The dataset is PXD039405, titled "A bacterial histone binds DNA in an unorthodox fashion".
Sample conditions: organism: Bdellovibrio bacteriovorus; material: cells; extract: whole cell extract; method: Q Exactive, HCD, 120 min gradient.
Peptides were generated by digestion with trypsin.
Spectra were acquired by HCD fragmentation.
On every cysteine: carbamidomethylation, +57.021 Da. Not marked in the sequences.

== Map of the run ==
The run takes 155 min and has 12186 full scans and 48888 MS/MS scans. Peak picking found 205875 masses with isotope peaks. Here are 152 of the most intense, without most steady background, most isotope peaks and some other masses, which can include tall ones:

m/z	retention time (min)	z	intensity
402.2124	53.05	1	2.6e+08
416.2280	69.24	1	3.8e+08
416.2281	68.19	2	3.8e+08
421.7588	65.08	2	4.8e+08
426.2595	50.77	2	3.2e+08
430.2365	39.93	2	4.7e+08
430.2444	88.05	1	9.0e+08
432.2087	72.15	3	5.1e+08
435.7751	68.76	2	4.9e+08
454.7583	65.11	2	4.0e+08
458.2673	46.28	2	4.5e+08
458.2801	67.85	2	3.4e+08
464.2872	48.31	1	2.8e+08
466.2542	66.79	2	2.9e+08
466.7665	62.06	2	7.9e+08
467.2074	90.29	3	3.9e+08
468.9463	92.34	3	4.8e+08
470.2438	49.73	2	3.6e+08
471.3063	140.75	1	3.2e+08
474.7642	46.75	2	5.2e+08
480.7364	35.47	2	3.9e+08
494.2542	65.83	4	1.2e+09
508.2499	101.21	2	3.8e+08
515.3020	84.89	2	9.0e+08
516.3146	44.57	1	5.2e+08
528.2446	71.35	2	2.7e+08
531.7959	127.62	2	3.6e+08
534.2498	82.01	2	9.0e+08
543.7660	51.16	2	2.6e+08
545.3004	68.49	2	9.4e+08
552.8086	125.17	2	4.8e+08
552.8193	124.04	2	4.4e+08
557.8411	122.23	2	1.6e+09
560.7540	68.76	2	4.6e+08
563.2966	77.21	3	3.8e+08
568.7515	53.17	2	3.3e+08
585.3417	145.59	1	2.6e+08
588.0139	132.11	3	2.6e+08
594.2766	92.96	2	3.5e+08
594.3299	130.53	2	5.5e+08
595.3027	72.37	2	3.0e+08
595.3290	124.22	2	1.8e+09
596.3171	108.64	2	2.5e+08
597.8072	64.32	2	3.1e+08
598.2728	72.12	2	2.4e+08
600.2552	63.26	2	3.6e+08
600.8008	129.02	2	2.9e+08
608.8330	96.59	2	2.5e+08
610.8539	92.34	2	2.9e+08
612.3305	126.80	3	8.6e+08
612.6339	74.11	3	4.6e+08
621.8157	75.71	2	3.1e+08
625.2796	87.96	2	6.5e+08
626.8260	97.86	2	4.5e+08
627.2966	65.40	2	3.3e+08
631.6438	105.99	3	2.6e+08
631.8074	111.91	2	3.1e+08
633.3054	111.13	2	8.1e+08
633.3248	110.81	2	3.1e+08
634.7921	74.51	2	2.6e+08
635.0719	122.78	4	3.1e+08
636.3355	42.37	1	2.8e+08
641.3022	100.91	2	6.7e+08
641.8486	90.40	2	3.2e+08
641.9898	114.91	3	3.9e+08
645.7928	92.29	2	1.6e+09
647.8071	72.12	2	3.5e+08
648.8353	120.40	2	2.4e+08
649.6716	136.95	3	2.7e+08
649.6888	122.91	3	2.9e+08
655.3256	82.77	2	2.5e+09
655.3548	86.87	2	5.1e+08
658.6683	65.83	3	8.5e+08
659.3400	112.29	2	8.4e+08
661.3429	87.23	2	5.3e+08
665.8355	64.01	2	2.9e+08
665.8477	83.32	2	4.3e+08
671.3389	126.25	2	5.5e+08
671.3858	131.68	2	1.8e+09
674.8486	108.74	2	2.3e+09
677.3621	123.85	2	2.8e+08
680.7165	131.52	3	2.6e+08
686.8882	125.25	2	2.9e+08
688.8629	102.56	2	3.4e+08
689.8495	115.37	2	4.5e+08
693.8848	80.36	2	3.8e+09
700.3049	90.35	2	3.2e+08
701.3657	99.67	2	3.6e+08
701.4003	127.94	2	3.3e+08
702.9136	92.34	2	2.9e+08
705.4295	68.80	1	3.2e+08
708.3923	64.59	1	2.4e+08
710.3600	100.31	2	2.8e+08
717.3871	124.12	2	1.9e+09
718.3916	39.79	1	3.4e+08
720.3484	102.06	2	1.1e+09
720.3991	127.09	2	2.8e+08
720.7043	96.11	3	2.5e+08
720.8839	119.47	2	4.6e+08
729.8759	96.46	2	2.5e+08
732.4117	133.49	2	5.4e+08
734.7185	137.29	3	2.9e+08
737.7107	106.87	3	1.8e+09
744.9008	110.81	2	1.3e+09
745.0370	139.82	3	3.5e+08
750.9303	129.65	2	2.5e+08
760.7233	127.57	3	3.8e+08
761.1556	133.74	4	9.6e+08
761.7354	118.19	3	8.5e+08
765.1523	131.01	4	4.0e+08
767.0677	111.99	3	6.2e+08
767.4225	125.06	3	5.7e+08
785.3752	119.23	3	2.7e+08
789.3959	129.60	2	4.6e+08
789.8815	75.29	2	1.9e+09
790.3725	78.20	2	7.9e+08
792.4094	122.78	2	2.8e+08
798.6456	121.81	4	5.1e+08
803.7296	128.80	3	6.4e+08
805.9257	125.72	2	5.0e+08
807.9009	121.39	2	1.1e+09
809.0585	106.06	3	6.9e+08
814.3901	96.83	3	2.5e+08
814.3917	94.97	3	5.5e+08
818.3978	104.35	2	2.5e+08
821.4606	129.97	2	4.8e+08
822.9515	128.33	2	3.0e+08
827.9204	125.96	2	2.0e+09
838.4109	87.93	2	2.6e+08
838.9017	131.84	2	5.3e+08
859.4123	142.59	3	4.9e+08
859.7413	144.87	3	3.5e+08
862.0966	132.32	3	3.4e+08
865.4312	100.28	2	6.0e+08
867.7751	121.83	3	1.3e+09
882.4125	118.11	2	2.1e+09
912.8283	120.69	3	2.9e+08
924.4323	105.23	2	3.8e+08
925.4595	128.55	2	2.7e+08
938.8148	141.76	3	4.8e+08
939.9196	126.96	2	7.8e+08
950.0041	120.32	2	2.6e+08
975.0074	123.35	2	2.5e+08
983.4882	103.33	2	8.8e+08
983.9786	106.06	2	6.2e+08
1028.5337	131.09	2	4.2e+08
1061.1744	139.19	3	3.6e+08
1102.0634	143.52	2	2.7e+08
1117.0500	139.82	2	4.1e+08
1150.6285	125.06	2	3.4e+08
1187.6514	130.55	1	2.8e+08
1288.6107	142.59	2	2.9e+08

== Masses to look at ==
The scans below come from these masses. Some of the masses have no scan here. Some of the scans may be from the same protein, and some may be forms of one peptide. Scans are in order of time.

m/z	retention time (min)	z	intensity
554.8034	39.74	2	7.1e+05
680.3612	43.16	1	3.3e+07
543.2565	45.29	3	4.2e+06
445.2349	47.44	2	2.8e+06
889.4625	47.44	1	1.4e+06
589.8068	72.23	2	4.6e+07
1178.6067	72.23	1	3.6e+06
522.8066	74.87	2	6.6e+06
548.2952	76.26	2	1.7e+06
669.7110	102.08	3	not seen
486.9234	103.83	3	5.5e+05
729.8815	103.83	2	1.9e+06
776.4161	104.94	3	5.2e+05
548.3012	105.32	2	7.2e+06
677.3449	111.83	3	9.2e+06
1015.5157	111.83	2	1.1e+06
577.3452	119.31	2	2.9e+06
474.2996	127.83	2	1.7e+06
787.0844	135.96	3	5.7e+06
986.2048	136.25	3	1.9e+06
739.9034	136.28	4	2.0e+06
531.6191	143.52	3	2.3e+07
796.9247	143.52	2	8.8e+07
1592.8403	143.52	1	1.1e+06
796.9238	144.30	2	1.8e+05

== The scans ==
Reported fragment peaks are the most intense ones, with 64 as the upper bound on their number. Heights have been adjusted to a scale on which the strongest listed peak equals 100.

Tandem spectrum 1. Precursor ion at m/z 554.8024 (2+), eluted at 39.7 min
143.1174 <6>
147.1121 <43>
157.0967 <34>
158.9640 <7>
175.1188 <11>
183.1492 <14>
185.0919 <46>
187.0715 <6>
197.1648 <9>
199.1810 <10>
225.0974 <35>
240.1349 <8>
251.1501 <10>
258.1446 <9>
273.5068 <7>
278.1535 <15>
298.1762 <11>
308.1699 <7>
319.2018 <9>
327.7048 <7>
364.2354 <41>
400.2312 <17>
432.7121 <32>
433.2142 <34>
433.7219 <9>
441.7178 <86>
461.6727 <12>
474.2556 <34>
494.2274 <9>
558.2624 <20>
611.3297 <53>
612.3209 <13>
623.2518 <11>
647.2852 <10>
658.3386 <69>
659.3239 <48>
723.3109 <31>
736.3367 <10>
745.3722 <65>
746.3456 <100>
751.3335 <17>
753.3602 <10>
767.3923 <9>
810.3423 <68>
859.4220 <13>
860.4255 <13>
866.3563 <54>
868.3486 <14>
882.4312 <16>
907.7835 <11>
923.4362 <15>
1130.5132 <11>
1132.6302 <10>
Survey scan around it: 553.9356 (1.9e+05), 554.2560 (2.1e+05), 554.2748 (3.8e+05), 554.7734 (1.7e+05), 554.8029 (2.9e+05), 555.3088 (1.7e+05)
Candidate sequences:
#1 ILHSPSPTEK (prob. 0.98)
Protein: Amino acid ABC transporter, periplasmic amino acid-binding (Bd2089, Q6MLC3)
Annotation: 441.7178 y8^2+, 658.3386 y6, 745.3722 y7, 147.1121 y1, 364.2354 b3, 474.2556 y4, 433.2142 y8-H2O^2+ iso1, 432.7121 y8-H2O^2+, 882.4312 y8, 199.1810 a2, 258.1446 y2-H2O

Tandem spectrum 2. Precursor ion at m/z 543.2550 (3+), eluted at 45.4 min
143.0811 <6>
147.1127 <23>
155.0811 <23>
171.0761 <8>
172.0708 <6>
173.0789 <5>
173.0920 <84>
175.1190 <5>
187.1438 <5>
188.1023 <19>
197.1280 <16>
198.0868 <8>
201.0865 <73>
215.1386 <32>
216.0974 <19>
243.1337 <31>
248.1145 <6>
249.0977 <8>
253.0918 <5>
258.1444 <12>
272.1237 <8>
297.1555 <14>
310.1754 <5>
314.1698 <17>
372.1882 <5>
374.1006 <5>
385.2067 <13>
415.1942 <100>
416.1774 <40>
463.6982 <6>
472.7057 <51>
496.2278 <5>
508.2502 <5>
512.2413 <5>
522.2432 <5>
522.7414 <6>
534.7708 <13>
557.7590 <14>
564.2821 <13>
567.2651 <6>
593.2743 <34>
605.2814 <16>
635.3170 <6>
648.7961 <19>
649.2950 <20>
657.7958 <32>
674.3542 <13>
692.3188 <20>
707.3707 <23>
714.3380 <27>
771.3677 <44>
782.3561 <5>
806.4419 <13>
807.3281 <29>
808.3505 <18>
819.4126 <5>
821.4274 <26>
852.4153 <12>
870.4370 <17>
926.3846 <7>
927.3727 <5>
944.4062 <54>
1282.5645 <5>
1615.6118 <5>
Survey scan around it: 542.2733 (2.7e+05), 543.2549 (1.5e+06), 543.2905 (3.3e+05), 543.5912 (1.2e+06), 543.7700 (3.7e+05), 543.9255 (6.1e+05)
Candidate sequences:
#1 AEIEAAVHDSSENQK (prob. 0.99)
Protein: UDP-N-acetylglucosamine--N-acetylmuramyl-(pentapeptide) pyrophosphoryl-undecaprenol N-acetylglucosamine transferase (murG, Q6MIG1)
Annotation: 173.0920 a2, 201.0865 b2, 944.4062 y8, 472.7057 y8^2+, 593.2743 y11^2+, 657.7958 y12^2+, 215.1386 internal-EI-CO, 243.1337 internal-EI, 714.3380 y13^2+, 147.1127 y1, 692.3188 y6, 649.2950 y12-NH3^2+, 648.7961 y12-H2O^2+, 314.1698 b3, 605.2814 y5, 557.7590 y10^2+, 385.2067 internal-IEAA, 258.1444 y2-NH3, 272.1237 internal-EAA, 926.3846 y8-H2O, 143.0811 internal-AA, 522.7414 y9^2+ iso1, 463.6982 y8-H2O^2+, 927.3727 y8-NH3, 253.0918 internal-HD, 372.1882 y3-NH3, 522.2432 y9^2+, 512.2413 b10^2+

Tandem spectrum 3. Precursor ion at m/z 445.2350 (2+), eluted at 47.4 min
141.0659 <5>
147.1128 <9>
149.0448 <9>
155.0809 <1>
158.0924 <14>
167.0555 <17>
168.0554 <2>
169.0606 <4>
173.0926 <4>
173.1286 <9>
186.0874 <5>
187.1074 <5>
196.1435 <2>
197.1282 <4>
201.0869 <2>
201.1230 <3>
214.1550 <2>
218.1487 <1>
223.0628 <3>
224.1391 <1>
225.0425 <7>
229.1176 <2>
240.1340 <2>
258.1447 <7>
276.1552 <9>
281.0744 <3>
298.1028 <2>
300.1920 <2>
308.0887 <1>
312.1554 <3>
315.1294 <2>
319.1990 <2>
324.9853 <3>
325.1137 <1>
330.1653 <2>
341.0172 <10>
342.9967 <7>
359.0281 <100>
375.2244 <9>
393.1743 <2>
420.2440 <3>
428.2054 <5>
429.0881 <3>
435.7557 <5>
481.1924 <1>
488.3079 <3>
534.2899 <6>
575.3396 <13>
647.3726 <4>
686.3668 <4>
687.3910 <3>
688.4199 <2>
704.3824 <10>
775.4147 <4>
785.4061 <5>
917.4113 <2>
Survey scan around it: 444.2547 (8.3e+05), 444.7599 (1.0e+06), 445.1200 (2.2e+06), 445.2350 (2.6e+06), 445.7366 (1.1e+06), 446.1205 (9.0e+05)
Candidate sequences:
#1 NAESLVEK (prob. 0.99)
Protein: UDP-N-acetylglucosamine--N-acetylmuramyl-(pentapeptide) pyrophosphoryl-undecaprenol N-acetylglucosamine transferase (murG, Q6MIG1)
Annotation: 158.0924 a2, 575.3396 y5, 704.3824 y6, 147.1128 y1, 276.1552 y2, 375.2244 y3, 258.1447 y2-H2O, 186.0874 b2, 775.4147 y7, 686.3668 y6-H2O, 169.0606 b2-NH3, 312.1554 internal-ESL-H2O, 488.3079 y4, 330.1653 internal-ESL, 298.1028 b3-NH3, 315.1294 b3, 300.1920 internal-SLV
Further peaks fit a co-eluting peptide: QLINTTAK (2+, m/z 444.76): 218.1487 y2, 319.1990 y3, 420.2440 y4, 534.2899 y5, 647.3726 y6

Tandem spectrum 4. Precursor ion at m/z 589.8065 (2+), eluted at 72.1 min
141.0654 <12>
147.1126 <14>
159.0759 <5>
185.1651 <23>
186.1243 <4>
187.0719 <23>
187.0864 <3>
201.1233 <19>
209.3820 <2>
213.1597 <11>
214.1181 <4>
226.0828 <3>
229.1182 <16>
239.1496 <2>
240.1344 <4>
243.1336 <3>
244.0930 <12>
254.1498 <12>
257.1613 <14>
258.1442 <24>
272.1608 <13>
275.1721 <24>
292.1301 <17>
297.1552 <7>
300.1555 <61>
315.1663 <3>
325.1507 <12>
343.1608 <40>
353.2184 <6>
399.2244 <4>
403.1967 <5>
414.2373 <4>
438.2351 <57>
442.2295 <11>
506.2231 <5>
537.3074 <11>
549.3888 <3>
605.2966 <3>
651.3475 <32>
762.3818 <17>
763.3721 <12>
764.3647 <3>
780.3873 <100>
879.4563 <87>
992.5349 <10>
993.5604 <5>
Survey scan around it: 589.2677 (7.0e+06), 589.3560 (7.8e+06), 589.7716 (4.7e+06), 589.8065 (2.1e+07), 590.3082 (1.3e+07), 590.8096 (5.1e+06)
Candidate sequences:
#1 ADIVENVYQK (prob. 0.99)
Protein: Integration host factor subunit alpha (ihfA, Q6MMJ0)
Annotation: 780.3873 y6, 879.4563 y7, 300.1555 b3, 438.2351 y3, 343.1608 internal-VEN, 651.3475 y5, 258.1442 y2-NH3, 275.1721 y2, 185.1651 internal-IV-CO, 187.0719 b2, 201.1233 internal-DI-CO, 292.1301 internal-YQ, 762.3818 y6-H2O, 229.1182 internal-DI, 257.1613 y2-H2O, 147.1126 y1, 272.1608 a3, 325.1507 internal-VEN-H2O, 763.3721 y6-NH3, 244.0930 internal-EN, 537.3074 y4, 442.2295 internal-VENV, 213.1597 internal-IV, 992.5349 y8, 506.2231 internal-ENVY, 159.0759 a2, 186.1243 internal-NV-CO, 399.2244 b4, 214.1181 internal-NV, 226.0828 internal-EN-H2O

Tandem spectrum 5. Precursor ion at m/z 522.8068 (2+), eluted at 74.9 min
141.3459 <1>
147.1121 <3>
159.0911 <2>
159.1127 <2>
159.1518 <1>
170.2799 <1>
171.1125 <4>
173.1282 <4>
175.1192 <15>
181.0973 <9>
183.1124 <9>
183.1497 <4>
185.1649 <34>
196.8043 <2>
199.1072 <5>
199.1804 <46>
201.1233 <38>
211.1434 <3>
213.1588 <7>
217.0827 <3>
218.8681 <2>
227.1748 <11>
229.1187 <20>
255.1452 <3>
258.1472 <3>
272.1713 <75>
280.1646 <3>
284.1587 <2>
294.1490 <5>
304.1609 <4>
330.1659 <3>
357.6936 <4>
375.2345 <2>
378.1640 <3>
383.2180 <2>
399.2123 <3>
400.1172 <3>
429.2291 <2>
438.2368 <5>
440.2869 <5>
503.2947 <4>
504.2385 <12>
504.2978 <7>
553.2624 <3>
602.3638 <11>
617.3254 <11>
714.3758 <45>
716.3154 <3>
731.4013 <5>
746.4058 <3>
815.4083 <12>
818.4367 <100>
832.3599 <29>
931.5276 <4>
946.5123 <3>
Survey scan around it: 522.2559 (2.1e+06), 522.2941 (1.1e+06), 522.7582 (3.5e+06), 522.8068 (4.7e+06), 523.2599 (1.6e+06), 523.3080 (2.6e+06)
Candidate sequences:
#1 LISEVQSLR (prob. 0.99)
Protein: UDP-N-acetylglucosamine--N-acetylmuramyl-(pentapeptide) pyrophosphoryl-undecaprenol N-acetylglucosamine transferase (murG, Q6MIG1)
Annotation: 818.4367 y7, 199.1804 a2, 714.3758 y6-NH3, 201.1233 internal-IS, 229.1187 internal-EV, 175.1192 y1, 227.1748 b2, 602.3638 y5, 183.1124 internal-IS-H2O, 731.4013 y6, 357.6936 y6-NH3^2+, 503.2947 y4, 173.1282 internal-IS-CO, 931.5276 y8, 330.1659 internal-ISE, 217.0827 internal-SE, 375.2345 y3

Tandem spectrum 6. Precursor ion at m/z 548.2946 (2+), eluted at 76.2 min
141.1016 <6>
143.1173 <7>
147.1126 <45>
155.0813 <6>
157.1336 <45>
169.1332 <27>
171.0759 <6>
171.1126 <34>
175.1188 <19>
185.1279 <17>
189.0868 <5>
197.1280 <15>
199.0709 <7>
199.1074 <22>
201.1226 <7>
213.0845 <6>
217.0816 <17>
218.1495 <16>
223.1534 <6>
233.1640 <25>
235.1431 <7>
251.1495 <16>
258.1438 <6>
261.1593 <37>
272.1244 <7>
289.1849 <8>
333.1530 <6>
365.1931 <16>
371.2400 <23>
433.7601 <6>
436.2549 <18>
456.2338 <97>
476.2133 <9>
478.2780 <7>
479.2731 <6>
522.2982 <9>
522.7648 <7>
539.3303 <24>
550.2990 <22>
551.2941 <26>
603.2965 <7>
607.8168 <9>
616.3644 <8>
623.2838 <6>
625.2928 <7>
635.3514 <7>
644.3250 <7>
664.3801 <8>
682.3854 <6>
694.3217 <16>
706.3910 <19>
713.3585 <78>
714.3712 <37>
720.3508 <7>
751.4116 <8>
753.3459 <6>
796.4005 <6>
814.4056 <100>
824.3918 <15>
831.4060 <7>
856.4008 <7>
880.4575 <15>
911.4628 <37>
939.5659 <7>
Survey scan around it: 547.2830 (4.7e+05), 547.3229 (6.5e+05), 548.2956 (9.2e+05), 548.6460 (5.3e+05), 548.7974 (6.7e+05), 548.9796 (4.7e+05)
Candidate sequences:
#1 LAPTYNFAAK (prob. 0.99)
Protein: CDP-D-glucose-4,6-dehydratase (rfbG, Q6MMG6)
Annotation: 814.4056 y7, 456.2338 y8^2+, 713.3585 y6, 147.1126 y1, 157.1336 a2, 911.4628 y8, 171.1126 internal-PT-CO, 199.1074 internal-PT, 550.2990 y5, 436.2549 y4, 185.1279 b2, 694.3217 internal-PTYNFA, 218.1495 y2, 476.2133 internal-PTYN, 289.1849 y3, 201.1226 y2-NH3, 623.2838 internal-PTYNF, 333.1530 internal-NFA, 796.4005 y7-H2O

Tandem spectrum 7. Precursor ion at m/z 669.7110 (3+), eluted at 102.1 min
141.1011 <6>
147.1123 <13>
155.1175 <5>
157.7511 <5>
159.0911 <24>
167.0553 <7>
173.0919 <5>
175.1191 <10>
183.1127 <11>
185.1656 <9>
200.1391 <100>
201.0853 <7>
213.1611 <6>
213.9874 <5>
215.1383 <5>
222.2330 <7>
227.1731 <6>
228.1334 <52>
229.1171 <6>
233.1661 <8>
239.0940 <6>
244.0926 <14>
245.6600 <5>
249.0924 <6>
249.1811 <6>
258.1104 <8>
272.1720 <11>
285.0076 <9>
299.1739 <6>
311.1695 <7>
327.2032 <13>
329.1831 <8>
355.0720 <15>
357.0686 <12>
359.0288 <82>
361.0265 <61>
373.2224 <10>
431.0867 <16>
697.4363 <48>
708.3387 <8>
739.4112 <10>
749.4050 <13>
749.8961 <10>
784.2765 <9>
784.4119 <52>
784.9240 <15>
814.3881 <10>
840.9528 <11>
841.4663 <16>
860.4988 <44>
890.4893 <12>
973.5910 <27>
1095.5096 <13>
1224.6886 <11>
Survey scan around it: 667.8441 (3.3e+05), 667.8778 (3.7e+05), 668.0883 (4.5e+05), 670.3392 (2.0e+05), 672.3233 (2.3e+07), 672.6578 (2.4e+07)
Candidate sequences:
#1 NIVIAGGGTGGHIYPGIAIAR (prob. 0.90)
Protein: UDP-N-acetylglucosamine--N-acetylmuramyl-(pentapeptide) pyrophosphoryl-undecaprenol N-acetylglucosamine transferase (murG, Q6MIG1)
Annotation: 200.1391 a2, 784.4119 y17^2+, 228.1334 b2, 697.4363 y7, 860.4988 y8, 973.5910 y9, 327.2032 b3, 890.4893 y19^2+, 1224.6886 y12, 840.9528 y18^2+, 175.1191 y1, 185.1656 internal-IV-CO, 299.1739 internal-IAGG, 213.1611 internal-IV

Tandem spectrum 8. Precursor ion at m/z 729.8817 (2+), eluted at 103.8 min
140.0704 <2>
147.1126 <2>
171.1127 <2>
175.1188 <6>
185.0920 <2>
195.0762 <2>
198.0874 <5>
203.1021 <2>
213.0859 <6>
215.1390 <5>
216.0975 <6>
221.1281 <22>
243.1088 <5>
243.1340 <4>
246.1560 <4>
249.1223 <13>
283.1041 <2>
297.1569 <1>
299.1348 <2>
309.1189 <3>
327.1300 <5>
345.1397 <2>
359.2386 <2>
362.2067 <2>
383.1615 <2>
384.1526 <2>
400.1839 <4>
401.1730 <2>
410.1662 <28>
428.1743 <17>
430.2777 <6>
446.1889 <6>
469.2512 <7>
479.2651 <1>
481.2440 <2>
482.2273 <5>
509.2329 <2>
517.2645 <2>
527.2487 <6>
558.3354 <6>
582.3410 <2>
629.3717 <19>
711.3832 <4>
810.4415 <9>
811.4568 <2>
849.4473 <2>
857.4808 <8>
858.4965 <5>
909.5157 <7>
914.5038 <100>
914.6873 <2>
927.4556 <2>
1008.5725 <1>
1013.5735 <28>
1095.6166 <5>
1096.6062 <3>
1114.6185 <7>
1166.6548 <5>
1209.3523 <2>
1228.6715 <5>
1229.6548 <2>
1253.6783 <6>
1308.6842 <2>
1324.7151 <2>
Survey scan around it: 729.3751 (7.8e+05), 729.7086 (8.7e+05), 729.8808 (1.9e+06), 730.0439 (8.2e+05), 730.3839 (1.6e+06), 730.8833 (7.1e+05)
Candidate sequences:
#1 ETNTVGEVAQALAR (prob. 0.99)
Protein: CDP-D-glucose-4,6-dehydratase (rfbG, Q6MMG6)
Annotation: 914.5038 y9, 1013.5735 y10, 629.3717 y6, 428.1743 b4-H2O, 857.4808 y8, 1114.6185 y11, 216.0975 internal-TN, 527.2487 b5-H2O, 213.0859 b2-H2O, 558.3354 y5, 430.2777 y4, 175.1188 y1, 446.1889 b4, 1228.6715 y12, 327.1300 b3-H2O, 198.0874 internal-TN-H2O, 246.1560 y2, 1096.6062 y11-H2O, 359.2386 y3, 345.1397 b3, 171.1127 internal-VA, 203.1021 a2

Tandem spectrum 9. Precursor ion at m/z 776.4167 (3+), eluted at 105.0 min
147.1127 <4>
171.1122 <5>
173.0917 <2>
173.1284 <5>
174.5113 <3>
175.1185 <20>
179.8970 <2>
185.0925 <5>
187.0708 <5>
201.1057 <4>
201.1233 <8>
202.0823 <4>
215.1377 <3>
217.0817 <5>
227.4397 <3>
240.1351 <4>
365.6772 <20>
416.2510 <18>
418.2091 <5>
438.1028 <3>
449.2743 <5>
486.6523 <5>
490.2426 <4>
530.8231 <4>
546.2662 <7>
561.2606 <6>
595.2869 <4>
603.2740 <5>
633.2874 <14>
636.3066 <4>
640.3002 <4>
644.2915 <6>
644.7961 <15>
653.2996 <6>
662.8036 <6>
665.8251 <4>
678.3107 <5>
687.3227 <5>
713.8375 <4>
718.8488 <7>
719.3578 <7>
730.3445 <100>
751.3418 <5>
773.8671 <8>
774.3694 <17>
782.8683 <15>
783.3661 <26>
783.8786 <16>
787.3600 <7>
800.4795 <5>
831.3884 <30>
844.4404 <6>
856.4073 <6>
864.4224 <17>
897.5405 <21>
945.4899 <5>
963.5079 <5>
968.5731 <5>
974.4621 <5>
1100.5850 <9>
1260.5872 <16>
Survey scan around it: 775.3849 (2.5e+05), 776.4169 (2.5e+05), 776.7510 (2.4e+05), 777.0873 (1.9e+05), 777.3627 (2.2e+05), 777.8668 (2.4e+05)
Candidate sequences:
#1 KTSGEELVETDAVAPSAILPTAK (prob. 0.90)
Protein: CDP-D-glucose-4,6-dehydratase (rfbG, Q6MMG6)
Annotation: 897.5405 y9, 416.2510 y4, 1260.5872 b12, 201.1233 y2-NH3, 844.4404 b8, 800.4795 y8, 449.2743 y9^2+, 968.5731 y10, 595.2869 b11^2+, 147.1127 y1

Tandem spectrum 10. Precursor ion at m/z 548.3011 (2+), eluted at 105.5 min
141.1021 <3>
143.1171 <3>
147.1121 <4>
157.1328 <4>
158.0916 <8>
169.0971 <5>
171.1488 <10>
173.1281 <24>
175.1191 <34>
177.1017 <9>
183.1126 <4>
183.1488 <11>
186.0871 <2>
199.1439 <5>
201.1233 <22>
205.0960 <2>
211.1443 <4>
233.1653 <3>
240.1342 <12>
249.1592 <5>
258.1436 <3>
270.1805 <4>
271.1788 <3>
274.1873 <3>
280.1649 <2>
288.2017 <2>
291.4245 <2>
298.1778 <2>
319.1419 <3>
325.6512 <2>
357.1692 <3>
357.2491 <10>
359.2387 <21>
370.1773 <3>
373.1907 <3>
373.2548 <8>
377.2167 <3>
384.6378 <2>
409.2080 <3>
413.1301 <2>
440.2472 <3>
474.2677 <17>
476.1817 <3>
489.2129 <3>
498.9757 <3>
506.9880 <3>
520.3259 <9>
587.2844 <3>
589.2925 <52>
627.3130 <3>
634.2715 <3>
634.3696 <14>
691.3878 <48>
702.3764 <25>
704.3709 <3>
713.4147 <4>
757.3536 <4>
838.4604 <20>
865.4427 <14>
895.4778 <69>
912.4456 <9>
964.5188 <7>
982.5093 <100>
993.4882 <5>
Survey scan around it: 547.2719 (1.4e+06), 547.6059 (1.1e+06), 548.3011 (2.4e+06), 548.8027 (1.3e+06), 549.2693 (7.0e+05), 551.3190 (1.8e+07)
Candidate sequences:
#1 ISGFGNFVVR (prob. 0.99)
Protein: Integration host factor subunit alpha (ihfA, Q6MMJ0)
Annotation: 982.5093 y9, 895.4778 y8, 691.3878 y6, 175.1191 y1, 173.1281 a2, 201.1233 b2, 838.4604 y7, 634.3696 y5, 240.1342 b3-H2O, 171.1488 internal-VV-CO, 520.3259 y4, 177.1017 internal-GF-CO, 158.0916 y1-NH3, 373.2548 y3, 199.1439 internal-VV, 183.1126 b2-H2O, 319.1419 internal-FGN, 274.1873 y2, 258.1436 b3, 205.0960 internal-GF
Further peaks fit a co-eluting peptide: APISAM[Oxidation]TSYIDDALR (3+, m/z 547.27): 169.0971 b2, 288.2017 y2, 359.2387 y3, 440.2472 b5, 474.2677 y4, 587.2844 b6, 589.2925 y5, 702.3764 y6, 865.4427 y7

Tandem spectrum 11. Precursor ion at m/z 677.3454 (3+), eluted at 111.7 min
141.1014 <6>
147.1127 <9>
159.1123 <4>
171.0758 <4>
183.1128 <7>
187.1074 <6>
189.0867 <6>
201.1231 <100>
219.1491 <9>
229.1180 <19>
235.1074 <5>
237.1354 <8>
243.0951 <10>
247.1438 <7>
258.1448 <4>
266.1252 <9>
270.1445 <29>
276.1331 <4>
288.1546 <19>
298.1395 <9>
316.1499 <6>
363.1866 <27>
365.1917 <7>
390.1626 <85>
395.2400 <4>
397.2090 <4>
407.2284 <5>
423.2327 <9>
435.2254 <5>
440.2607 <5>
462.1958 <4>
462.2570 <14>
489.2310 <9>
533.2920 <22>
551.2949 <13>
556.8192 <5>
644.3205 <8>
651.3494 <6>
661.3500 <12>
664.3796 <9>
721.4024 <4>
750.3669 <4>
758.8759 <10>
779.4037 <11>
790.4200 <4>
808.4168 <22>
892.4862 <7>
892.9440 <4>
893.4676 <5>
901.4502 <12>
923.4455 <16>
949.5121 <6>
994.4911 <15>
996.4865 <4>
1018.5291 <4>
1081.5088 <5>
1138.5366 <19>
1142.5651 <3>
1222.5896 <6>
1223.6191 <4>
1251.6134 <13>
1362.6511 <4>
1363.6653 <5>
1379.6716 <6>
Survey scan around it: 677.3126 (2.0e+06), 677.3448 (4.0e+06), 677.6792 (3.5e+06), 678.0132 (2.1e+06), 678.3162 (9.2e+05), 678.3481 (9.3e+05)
Candidate sequences:
#1 DLSVVHQLGSADFQAVSEK (prob. 0.99)
Protein: UDP-N-acetylglucosamine--N-acetylmuramyl-(pentapeptide) pyrophosphoryl-undecaprenol N-acetylglucosamine transferase (murG, Q6MIG1)
Annotation: 201.1231 a2, 363.1866 y3, 533.2920 y5, 808.4168 y7, 1138.5366 y11, 229.1180 b2, 288.1546 a3, 923.4455 y8, 994.4911 y9, 462.2570 y4, 1251.6134 y12, 661.3500 y6, 901.4502 y17^2+, 779.4037 b7, 758.8759 y14^2+, 266.1252 internal-HQ, 147.1127 y1, 298.1395 b3-H2O, 489.2310 y9-NH3^2+, 423.2327 internal-SVVH, 237.1354 internal-VH, 644.3205 y6-NH3, 365.1917 internal-VHQ, 892.4862 b8, 316.1499 b3, 1222.5896 b12, 651.3494 b6, 1379.6716 y13, 949.5121 b9, 187.1074 internal-SV, 1081.5088 y10, 1363.6653 y13-NH3 iso1, 462.1958 internal-ADFQ, 1362.6511 y13-NH3, 790.4200 y7-H2O, 258.1448 y2-H2O, 892.9440 y17-NH3^2+, 750.3669 y14-NH3^2+, 1018.5291 b10-H2O, 159.1123 internal-SV-CO, 276.1331 internal-FQ, 397.2090 b4-H2O

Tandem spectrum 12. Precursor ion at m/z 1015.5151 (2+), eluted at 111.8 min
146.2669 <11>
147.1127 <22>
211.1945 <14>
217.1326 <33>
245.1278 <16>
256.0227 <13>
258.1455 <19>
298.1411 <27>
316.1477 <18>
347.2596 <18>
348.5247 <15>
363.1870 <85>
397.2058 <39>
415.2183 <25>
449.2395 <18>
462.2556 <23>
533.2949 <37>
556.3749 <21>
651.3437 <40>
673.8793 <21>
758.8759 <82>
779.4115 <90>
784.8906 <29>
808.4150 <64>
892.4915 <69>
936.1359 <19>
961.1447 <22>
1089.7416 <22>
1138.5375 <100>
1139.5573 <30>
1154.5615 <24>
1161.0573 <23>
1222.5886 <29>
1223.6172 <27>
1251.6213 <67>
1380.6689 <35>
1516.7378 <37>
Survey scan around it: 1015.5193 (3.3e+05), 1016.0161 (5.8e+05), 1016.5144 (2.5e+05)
Same neutral mass as scan 11, in a different charge state and at about the same time. Shared peaks include that scan's y1, y3, y4, y5, y7, y11, y12 and y14^2+.
Candidate sequences:
#1 DLSVVHQLGSADFQAVSEK (prob. 0.99)
Protein: UDP-N-acetylglucosamine--N-acetylmuramyl-(pentapeptide) pyrophosphoryl-undecaprenol N-acetylglucosamine transferase (murG, Q6MIG1)
Annotation: 1138.5375 y11, 779.4115 b7, 363.1870 y3, 758.8759 y14^2+, 892.4915 b8, 1251.6213 y12, 808.4150 y7, 651.3437 b6, 397.2058 b4-H2O, 1516.7378 y14, 533.2949 y5, 1222.5886 b12, 784.8906 b15^2+, 298.1411 b3-H2O, 415.2183 b4, 462.2556 y4, 147.1127 y1, 258.1455 y2-H2O, 316.1477 b3

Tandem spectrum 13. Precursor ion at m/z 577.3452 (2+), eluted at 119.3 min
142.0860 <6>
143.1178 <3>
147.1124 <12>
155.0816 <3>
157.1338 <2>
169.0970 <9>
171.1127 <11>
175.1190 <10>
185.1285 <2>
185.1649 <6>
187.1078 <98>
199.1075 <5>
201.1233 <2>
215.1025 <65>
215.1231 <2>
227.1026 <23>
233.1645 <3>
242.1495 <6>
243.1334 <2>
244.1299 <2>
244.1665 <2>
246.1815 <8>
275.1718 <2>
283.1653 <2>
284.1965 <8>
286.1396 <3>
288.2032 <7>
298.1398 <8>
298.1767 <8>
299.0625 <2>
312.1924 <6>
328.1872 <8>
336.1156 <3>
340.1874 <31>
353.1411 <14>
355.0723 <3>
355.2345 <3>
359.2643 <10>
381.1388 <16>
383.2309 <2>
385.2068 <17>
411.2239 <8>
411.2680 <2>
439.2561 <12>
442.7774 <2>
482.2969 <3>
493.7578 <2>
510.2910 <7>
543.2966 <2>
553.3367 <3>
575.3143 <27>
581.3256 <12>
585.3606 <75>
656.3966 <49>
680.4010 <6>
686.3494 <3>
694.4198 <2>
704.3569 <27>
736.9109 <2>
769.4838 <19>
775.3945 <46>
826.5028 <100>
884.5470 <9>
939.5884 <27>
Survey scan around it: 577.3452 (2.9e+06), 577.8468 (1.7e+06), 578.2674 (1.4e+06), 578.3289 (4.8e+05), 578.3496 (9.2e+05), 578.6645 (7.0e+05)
Candidate sequences:
#1 DVIGLAPEIVK (prob. 0.99)
Protein: Amino acid ABC transporter, periplasmic amino acid-binding (Bd2089, Q6MLC3)
Annotation: 826.5028 y8, 187.1078 a2, 585.3606 y5, 215.1025 b2, 656.3966 y6, 340.1874 internal-PEI, 939.5884 y9, 227.1026 internal-PE, 769.4838 y7, 385.2068 b4, 439.2561 internal-PEIV, 147.1124 y1, 171.1127 internal-IG, 359.2643 y3, 169.0970 internal-AP, 328.1872 b3, 246.1815 y2, 298.1398 internal-APE, 284.1965 internal-IGL, 411.2239 internal-LAPE, 242.1495 internal-GLA, 199.1075 internal-PE-CO, 143.1178 internal-IG-CO, 355.2345 internal-IGLA, 157.1338 internal-LA-CO, 185.1285 internal-LA, 243.1334 internal-EI

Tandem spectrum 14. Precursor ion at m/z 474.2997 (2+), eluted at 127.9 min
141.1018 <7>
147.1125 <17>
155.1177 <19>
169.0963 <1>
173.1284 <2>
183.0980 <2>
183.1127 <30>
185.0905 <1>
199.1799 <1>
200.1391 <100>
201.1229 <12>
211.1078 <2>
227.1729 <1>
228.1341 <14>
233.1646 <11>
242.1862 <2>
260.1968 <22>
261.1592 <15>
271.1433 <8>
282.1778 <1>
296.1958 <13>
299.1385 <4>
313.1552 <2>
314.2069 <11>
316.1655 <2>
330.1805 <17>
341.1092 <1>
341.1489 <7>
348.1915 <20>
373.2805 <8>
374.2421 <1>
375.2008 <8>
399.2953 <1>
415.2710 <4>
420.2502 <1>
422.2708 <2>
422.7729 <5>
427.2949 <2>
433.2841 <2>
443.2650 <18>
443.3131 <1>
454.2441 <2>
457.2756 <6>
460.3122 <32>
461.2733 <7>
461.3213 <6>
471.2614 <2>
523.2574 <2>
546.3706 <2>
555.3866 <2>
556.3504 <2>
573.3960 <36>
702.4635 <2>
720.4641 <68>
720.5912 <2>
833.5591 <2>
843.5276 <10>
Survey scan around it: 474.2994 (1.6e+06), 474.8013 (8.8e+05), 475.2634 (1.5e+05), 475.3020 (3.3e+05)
Candidate sequences:
#1 NLFLSLLK (prob. 0.99)
Protein: Holliday junction branch migration complex subunit RuvA (ruvA, Q6MKB7)
Annotation: 200.1391 a2, 720.4641 y6, 573.3960 y5, 460.3122 y4, 183.1127 internal-LS-H2O, 260.1968 y2, 348.1915 internal-FLS, 147.1125 y1, 330.1805 internal-FLS-H2O, 261.1592 internal-LF, 228.1341 b2, 296.1958 internal-LSL-H2O, 201.1229 internal-LS, 233.1646 internal-LF-CO, 314.2069 internal-LSL, 375.2008 b3, 373.2805 y3, 461.2733 internal-LFLS, 173.1284 internal-LS-CO, 242.1862 y2-H2O, 471.2614 b4-NH3, 555.3866 y5-H2O, 211.1078 b2-NH3, 374.2421 internal-LFL, 199.1799 internal-LL-CO, 227.1729 internal-LL

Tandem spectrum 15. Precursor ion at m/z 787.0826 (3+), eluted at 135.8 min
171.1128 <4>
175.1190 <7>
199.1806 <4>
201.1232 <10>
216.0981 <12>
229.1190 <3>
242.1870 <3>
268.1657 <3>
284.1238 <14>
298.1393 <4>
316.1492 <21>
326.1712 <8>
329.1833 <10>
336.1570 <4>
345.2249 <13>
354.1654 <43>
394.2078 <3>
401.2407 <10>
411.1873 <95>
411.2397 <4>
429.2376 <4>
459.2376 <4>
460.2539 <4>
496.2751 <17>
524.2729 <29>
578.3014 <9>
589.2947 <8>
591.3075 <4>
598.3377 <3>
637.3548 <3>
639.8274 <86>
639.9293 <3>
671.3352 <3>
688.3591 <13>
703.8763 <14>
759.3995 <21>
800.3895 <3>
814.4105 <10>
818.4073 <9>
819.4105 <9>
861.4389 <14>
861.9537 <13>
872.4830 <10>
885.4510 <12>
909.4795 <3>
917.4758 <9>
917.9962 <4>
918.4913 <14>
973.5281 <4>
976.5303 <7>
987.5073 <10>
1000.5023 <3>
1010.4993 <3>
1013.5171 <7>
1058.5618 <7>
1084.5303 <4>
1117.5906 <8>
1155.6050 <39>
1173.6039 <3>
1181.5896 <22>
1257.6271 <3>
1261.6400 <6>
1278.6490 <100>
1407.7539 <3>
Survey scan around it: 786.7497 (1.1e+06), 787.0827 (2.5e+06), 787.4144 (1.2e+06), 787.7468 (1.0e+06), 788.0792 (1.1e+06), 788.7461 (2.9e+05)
Candidate sequences:
#1 SQLVDQFVSSLPADIAVEDGIR (prob. 0.90)
Protein: Holliday junction branch migration complex subunit RuvA (ruvA, Q6MKB7)
Annotation: 1155.6050 y11, 759.3995 y7, 284.1238 internal-PAD, 688.3591 y6, 345.2249 y3, 216.0981 b2, 987.5073 y9, 329.1833 b3, 872.4830 y8, 917.4758 b8, 819.4105 b7 iso1, 818.4073 b7, 578.3014 y11^2+, 589.2947 y5, 1058.5618 y10, 175.1190 y1, 460.2539 y4, 800.3895 b7-H2O, 671.3352 b6

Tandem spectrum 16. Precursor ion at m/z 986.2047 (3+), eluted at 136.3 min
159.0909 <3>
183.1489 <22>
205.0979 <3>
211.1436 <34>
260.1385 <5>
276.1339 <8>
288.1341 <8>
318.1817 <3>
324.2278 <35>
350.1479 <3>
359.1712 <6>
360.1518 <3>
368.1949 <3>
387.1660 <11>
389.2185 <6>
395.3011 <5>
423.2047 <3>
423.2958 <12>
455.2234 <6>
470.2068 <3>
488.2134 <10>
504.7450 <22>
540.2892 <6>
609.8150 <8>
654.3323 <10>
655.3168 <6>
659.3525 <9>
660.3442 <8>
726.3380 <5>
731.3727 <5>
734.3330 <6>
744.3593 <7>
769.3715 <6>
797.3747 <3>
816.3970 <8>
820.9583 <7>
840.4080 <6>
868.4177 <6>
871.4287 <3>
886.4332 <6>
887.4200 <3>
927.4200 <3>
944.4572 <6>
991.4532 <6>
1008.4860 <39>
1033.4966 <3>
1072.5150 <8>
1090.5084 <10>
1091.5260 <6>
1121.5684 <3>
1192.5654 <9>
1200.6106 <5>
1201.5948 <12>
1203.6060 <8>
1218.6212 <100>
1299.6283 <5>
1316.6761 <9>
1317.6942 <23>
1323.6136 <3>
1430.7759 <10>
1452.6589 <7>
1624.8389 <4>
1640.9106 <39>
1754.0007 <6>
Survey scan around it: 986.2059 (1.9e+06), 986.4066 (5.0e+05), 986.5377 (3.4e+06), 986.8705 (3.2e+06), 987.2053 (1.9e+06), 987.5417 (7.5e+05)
Candidate sequences:
#1 GGASSIAEAAAFGIIPIIVPLPAADNHQQK (prob. 0.99)
Protein: UDP-N-acetylglucosamine--N-acetylmuramyl-(pentapeptide) pyrophosphoryl-undecaprenol N-acetylglucosamine transferase (murG, Q6MIG1)
Annotation: 1218.6212 y11, 1640.9106 y15, 1008.4860 y9, 324.2278 internal-IIP, 211.1436 internal-IP, 1317.6942 y12, 183.1489 internal-IP-CO, 504.7450 y9^2+, 423.2958 internal-PIIV, 1201.5948 y11-NH3, 1090.5084 b13, 1430.7759 y13, 654.3323 y5, 659.3525 y12^2+, 1316.6761 b15, 609.8150 y11^2+, 276.1339 internal-AFG, 1072.5150 b13-H2O, 1203.6060 b14, 820.9583 y15^2+, 744.3593 b9, 455.2234 b6-H2O, 540.2892 y4, 868.4177 b11-H2O, 840.4080 y7, 886.4332 b11, 389.2185 internal-AFGI, 1754.0007 y16, 991.4532 y9-NH3, 1200.6106 y11-H2O, 726.3380 b9-H2O, 318.1817 internal-FGI, 797.3747 b10-H2O, 360.1518 b5, 1121.5684 y10, 205.0979 internal-FG, 1033.4966 b12

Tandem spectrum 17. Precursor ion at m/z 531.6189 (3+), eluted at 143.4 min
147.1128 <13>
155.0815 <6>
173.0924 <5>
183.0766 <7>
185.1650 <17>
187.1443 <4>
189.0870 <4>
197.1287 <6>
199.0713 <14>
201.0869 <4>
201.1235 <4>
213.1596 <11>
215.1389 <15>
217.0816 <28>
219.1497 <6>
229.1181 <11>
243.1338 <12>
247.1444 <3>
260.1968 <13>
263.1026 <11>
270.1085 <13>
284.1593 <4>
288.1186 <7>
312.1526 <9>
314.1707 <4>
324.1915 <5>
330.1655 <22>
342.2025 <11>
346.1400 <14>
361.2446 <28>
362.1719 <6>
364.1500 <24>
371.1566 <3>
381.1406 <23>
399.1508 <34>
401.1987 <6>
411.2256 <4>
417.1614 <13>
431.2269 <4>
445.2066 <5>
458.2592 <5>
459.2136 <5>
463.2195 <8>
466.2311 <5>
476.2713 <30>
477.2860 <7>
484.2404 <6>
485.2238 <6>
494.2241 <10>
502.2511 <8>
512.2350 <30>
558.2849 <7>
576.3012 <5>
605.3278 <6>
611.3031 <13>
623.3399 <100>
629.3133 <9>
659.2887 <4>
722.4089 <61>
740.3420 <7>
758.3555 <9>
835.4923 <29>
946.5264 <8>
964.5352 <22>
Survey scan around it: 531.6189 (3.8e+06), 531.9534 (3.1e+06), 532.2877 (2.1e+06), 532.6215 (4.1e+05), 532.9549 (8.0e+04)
Candidate sequences:
#1 EASELVELVFDTLK (prob. 0.99)
Protein: Integration host factor subunit alpha (ihfA, Q6MMJ0)
Annotation: 623.3399 y5, 722.4089 y6, 399.1508 b4-H2O, 512.2350 b5-H2O, 476.2713 y4, 835.4923 y7, 361.2446 y3, 217.0816 internal-SE, 364.1500 internal-FDT, 330.1655 internal-SEL, 964.5352 y8, 185.1650 internal-LV-CO, 215.1389 internal-TL, 199.0713 internal-SE-H2O, 346.1400 internal-FDT-H2O, 611.3031 b6-H2O, 260.1968 y2, 417.1614 b4, 147.1128 y1, 270.1085 b3-H2O, 243.1338 internal-EL, 263.1026 internal-FD, 342.2025 internal-ELV, 213.1596 internal-LV, 229.1181 internal-VE, 629.3133 b6, 312.1526 internal-SEL-H2O, 758.3555 b7, 946.5264 y8-H2O, 463.2195 internal-VFDT, 288.1186 b3, 740.3420 b7-H2O, 183.0766 b2-H2O, 605.3278 y5-H2O, 197.1287 internal-TL-H2O, 362.1719 internal-VFD, 219.1497 internal-VF-CO, 324.1915 internal-ELV-H2O, 458.2592 y4-H2O, 173.0924 a2, 201.0869 b2, 187.1443 internal-TL-CO, 201.1235 internal-VE-CO, 189.0870 internal-SE-CO, 247.1444 internal-VF

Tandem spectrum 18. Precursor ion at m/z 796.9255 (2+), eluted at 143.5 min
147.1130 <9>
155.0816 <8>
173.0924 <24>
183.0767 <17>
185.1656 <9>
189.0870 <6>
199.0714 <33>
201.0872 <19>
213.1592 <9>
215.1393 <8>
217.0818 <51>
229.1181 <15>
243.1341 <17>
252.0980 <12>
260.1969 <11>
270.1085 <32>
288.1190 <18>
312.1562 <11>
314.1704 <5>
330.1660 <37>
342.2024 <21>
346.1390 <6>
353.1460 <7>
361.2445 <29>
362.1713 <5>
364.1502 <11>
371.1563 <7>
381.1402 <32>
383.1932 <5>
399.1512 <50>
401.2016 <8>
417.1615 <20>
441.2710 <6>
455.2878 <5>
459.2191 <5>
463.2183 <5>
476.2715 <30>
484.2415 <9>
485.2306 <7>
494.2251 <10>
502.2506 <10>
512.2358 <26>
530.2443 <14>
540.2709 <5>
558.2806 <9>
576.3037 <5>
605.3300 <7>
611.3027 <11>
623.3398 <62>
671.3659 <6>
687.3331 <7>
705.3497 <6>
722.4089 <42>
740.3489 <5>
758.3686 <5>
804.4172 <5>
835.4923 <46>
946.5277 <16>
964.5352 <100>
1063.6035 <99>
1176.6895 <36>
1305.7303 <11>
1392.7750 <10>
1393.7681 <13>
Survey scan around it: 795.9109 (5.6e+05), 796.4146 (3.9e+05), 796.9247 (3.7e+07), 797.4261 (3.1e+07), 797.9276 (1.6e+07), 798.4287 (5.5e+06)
The same neutral mass as scan 17, in a different charge state and at about the same time. The peaks in common include scan 17's y1, y2, y3, y4, y5, y6, y7 and y8.
Candidate sequences:
#1 EASELVELVFDTLK (prob. 0.99)
Protein: Integration host factor subunit alpha (ihfA, Q6MMJ0)
Annotation: 964.5352 y8, 1063.6035 y9, 623.3398 y5, 217.0818 internal-SE, 399.1512 b4-H2O, 835.4923 y7, 722.4089 y6, 330.1660 internal-SEL, 1176.6895 y10, 199.0714 internal-SE-H2O, 270.1085 b3-H2O, 476.2715 y4, 361.2445 y3, 512.2358 b5-H2O, 173.0924 a2, 342.2024 internal-ELV, 417.1615 b4, 201.0872 b2, 288.1190 b3, 243.1341 internal-EL, 183.0767 b2-H2O, 946.5277 y8-H2O, 229.1181 internal-VE, 530.2443 b5, 364.1502 internal-FDT, 260.1969 y2, 312.1562 internal-SEL-H2O, 611.3027 b6-H2O, 1305.7303 y11, 502.2506 a5, 213.1592 internal-LV, 147.1130 y1, 185.1656 internal-LV-CO, 215.1393 internal-TL, 401.2016 internal-ASEL, 605.3300 y5-H2O, 189.0870 internal-SE-CO, 346.1390 internal-FDT-H2O, 441.2710 internal-VELV, 463.2183 internal-VFDT, 362.1713 internal-VFD, 740.3489 b7-H2O, 455.2878 internal-LVEL

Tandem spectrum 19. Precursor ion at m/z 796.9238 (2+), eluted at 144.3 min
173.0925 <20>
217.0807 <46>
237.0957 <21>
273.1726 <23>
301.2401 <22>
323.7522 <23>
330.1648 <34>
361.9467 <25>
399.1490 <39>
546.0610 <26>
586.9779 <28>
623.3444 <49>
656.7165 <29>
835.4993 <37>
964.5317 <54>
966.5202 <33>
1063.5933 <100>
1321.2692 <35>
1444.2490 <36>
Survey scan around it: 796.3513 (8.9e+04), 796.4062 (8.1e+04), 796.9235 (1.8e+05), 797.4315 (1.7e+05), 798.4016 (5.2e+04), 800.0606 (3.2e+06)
The same neutral mass as scan 17, in a different charge state. Recurring here: scan 17's y5, y7 and y8.
Candidate sequences:
#1 EASELVELVFDTLK (prob. 0.90)
Protein: Integration host factor subunit alpha (ihfA, Q6MMJ0)
Annotation: 1063.5933 y9, 964.5317 y8, 623.3444 y5, 217.0807 internal-SE, 399.1490 b4-H2O, 835.4993 y7, 330.1648 internal-SEL, 173.0925 a2

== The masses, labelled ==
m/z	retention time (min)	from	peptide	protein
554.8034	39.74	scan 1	ILHSPSPTEK	Amino acid ABC transporter, periplasmic amino acid-binding (Q6MLC3)
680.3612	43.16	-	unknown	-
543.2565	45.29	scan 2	AEIEAAVHDSSENQK	murG
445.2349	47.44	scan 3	NAESLVEK	murG
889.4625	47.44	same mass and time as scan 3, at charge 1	NAESLVEK	murG
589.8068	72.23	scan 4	ADIVENVYQK	ihfA
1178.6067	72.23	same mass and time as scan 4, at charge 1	ADIVENVYQK	ihfA
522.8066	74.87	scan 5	LISEVQSLR	murG
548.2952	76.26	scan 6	LAPTYNFAAK	rfbG
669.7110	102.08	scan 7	NIVIAGGGTGGHIYPGIAIAR	murG
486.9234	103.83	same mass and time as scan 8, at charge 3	ETNTVGEVAQALAR	rfbG
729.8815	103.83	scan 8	ETNTVGEVAQALAR	rfbG
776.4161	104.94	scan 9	KTSGEELVETDAVAPSAILPTAK	rfbG
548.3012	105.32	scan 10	ISGFGNFVVR	ihfA
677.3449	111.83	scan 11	DLSVVHQLGSADFQAVSEK	murG
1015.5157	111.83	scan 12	DLSVVHQLGSADFQAVSEK	murG
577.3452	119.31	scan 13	DVIGLAPEIVK	Amino acid ABC transporter, periplasmic amino acid-binding (Q6MLC3)
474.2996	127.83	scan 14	NLFLSLLK	ruvA
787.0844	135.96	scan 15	SQLVDQFVSSLPADIAVEDGIR	ruvA
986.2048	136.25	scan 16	GGASSIAEAAAFGIIPIIVPLPAADNHQQK	murG
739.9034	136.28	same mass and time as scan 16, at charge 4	GGASSIAEAAAFGIIPIIVPLPAADNHQQK	murG
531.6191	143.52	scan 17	EASELVELVFDTLK	ihfA
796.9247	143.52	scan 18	EASELVELVFDTLK	ihfA
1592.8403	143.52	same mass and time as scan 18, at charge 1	EASELVELVFDTLK	ihfA
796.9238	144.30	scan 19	EASELVELVFDTLK	ihfA

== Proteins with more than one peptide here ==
- Scans 1 and 13: 2 peptides of Amino acid ABC transporter, periplasmic amino acid-binding (Bd2089, Q6MLC3). These scans cover residues 48-58 and 156-165 of its 257 residues.
- Scans 2, 3, 5, 7, 11, 12 and 16: 6 peptides of UDP-N-acetylglucosamine--N-acetylmuramyl-(pentapeptide) pyrophosphoryl-undecaprenol N-acetylglucosamine transferase (murG, Q6MIG1). These scans cover residues 6-26, 170-184, 216-234, 265-302 and 318-326 of its 357 residues.
- Scans 4, 10, 17, 18 and 19: 3 peptides of Integration host factor subunit alpha (ihfA, Q6MMJ0). These scans cover residues 4-13, 20-33 and 44-53 of its 110 residues.
- Scans 6, 8 and 9: 3 peptides of CDP-D-glucose-4,6-dehydratase (rfbG, Q6MMG6). These scans cover residues 137-159 and 254-277 of its 341 residues.
- Scans 14 and 15: 2 peptides of Holliday junction branch migration complex subunit RuvA (ruvA, Q6MKB7). These scans cover residues 71-78 and 164-185 of its 196 residues.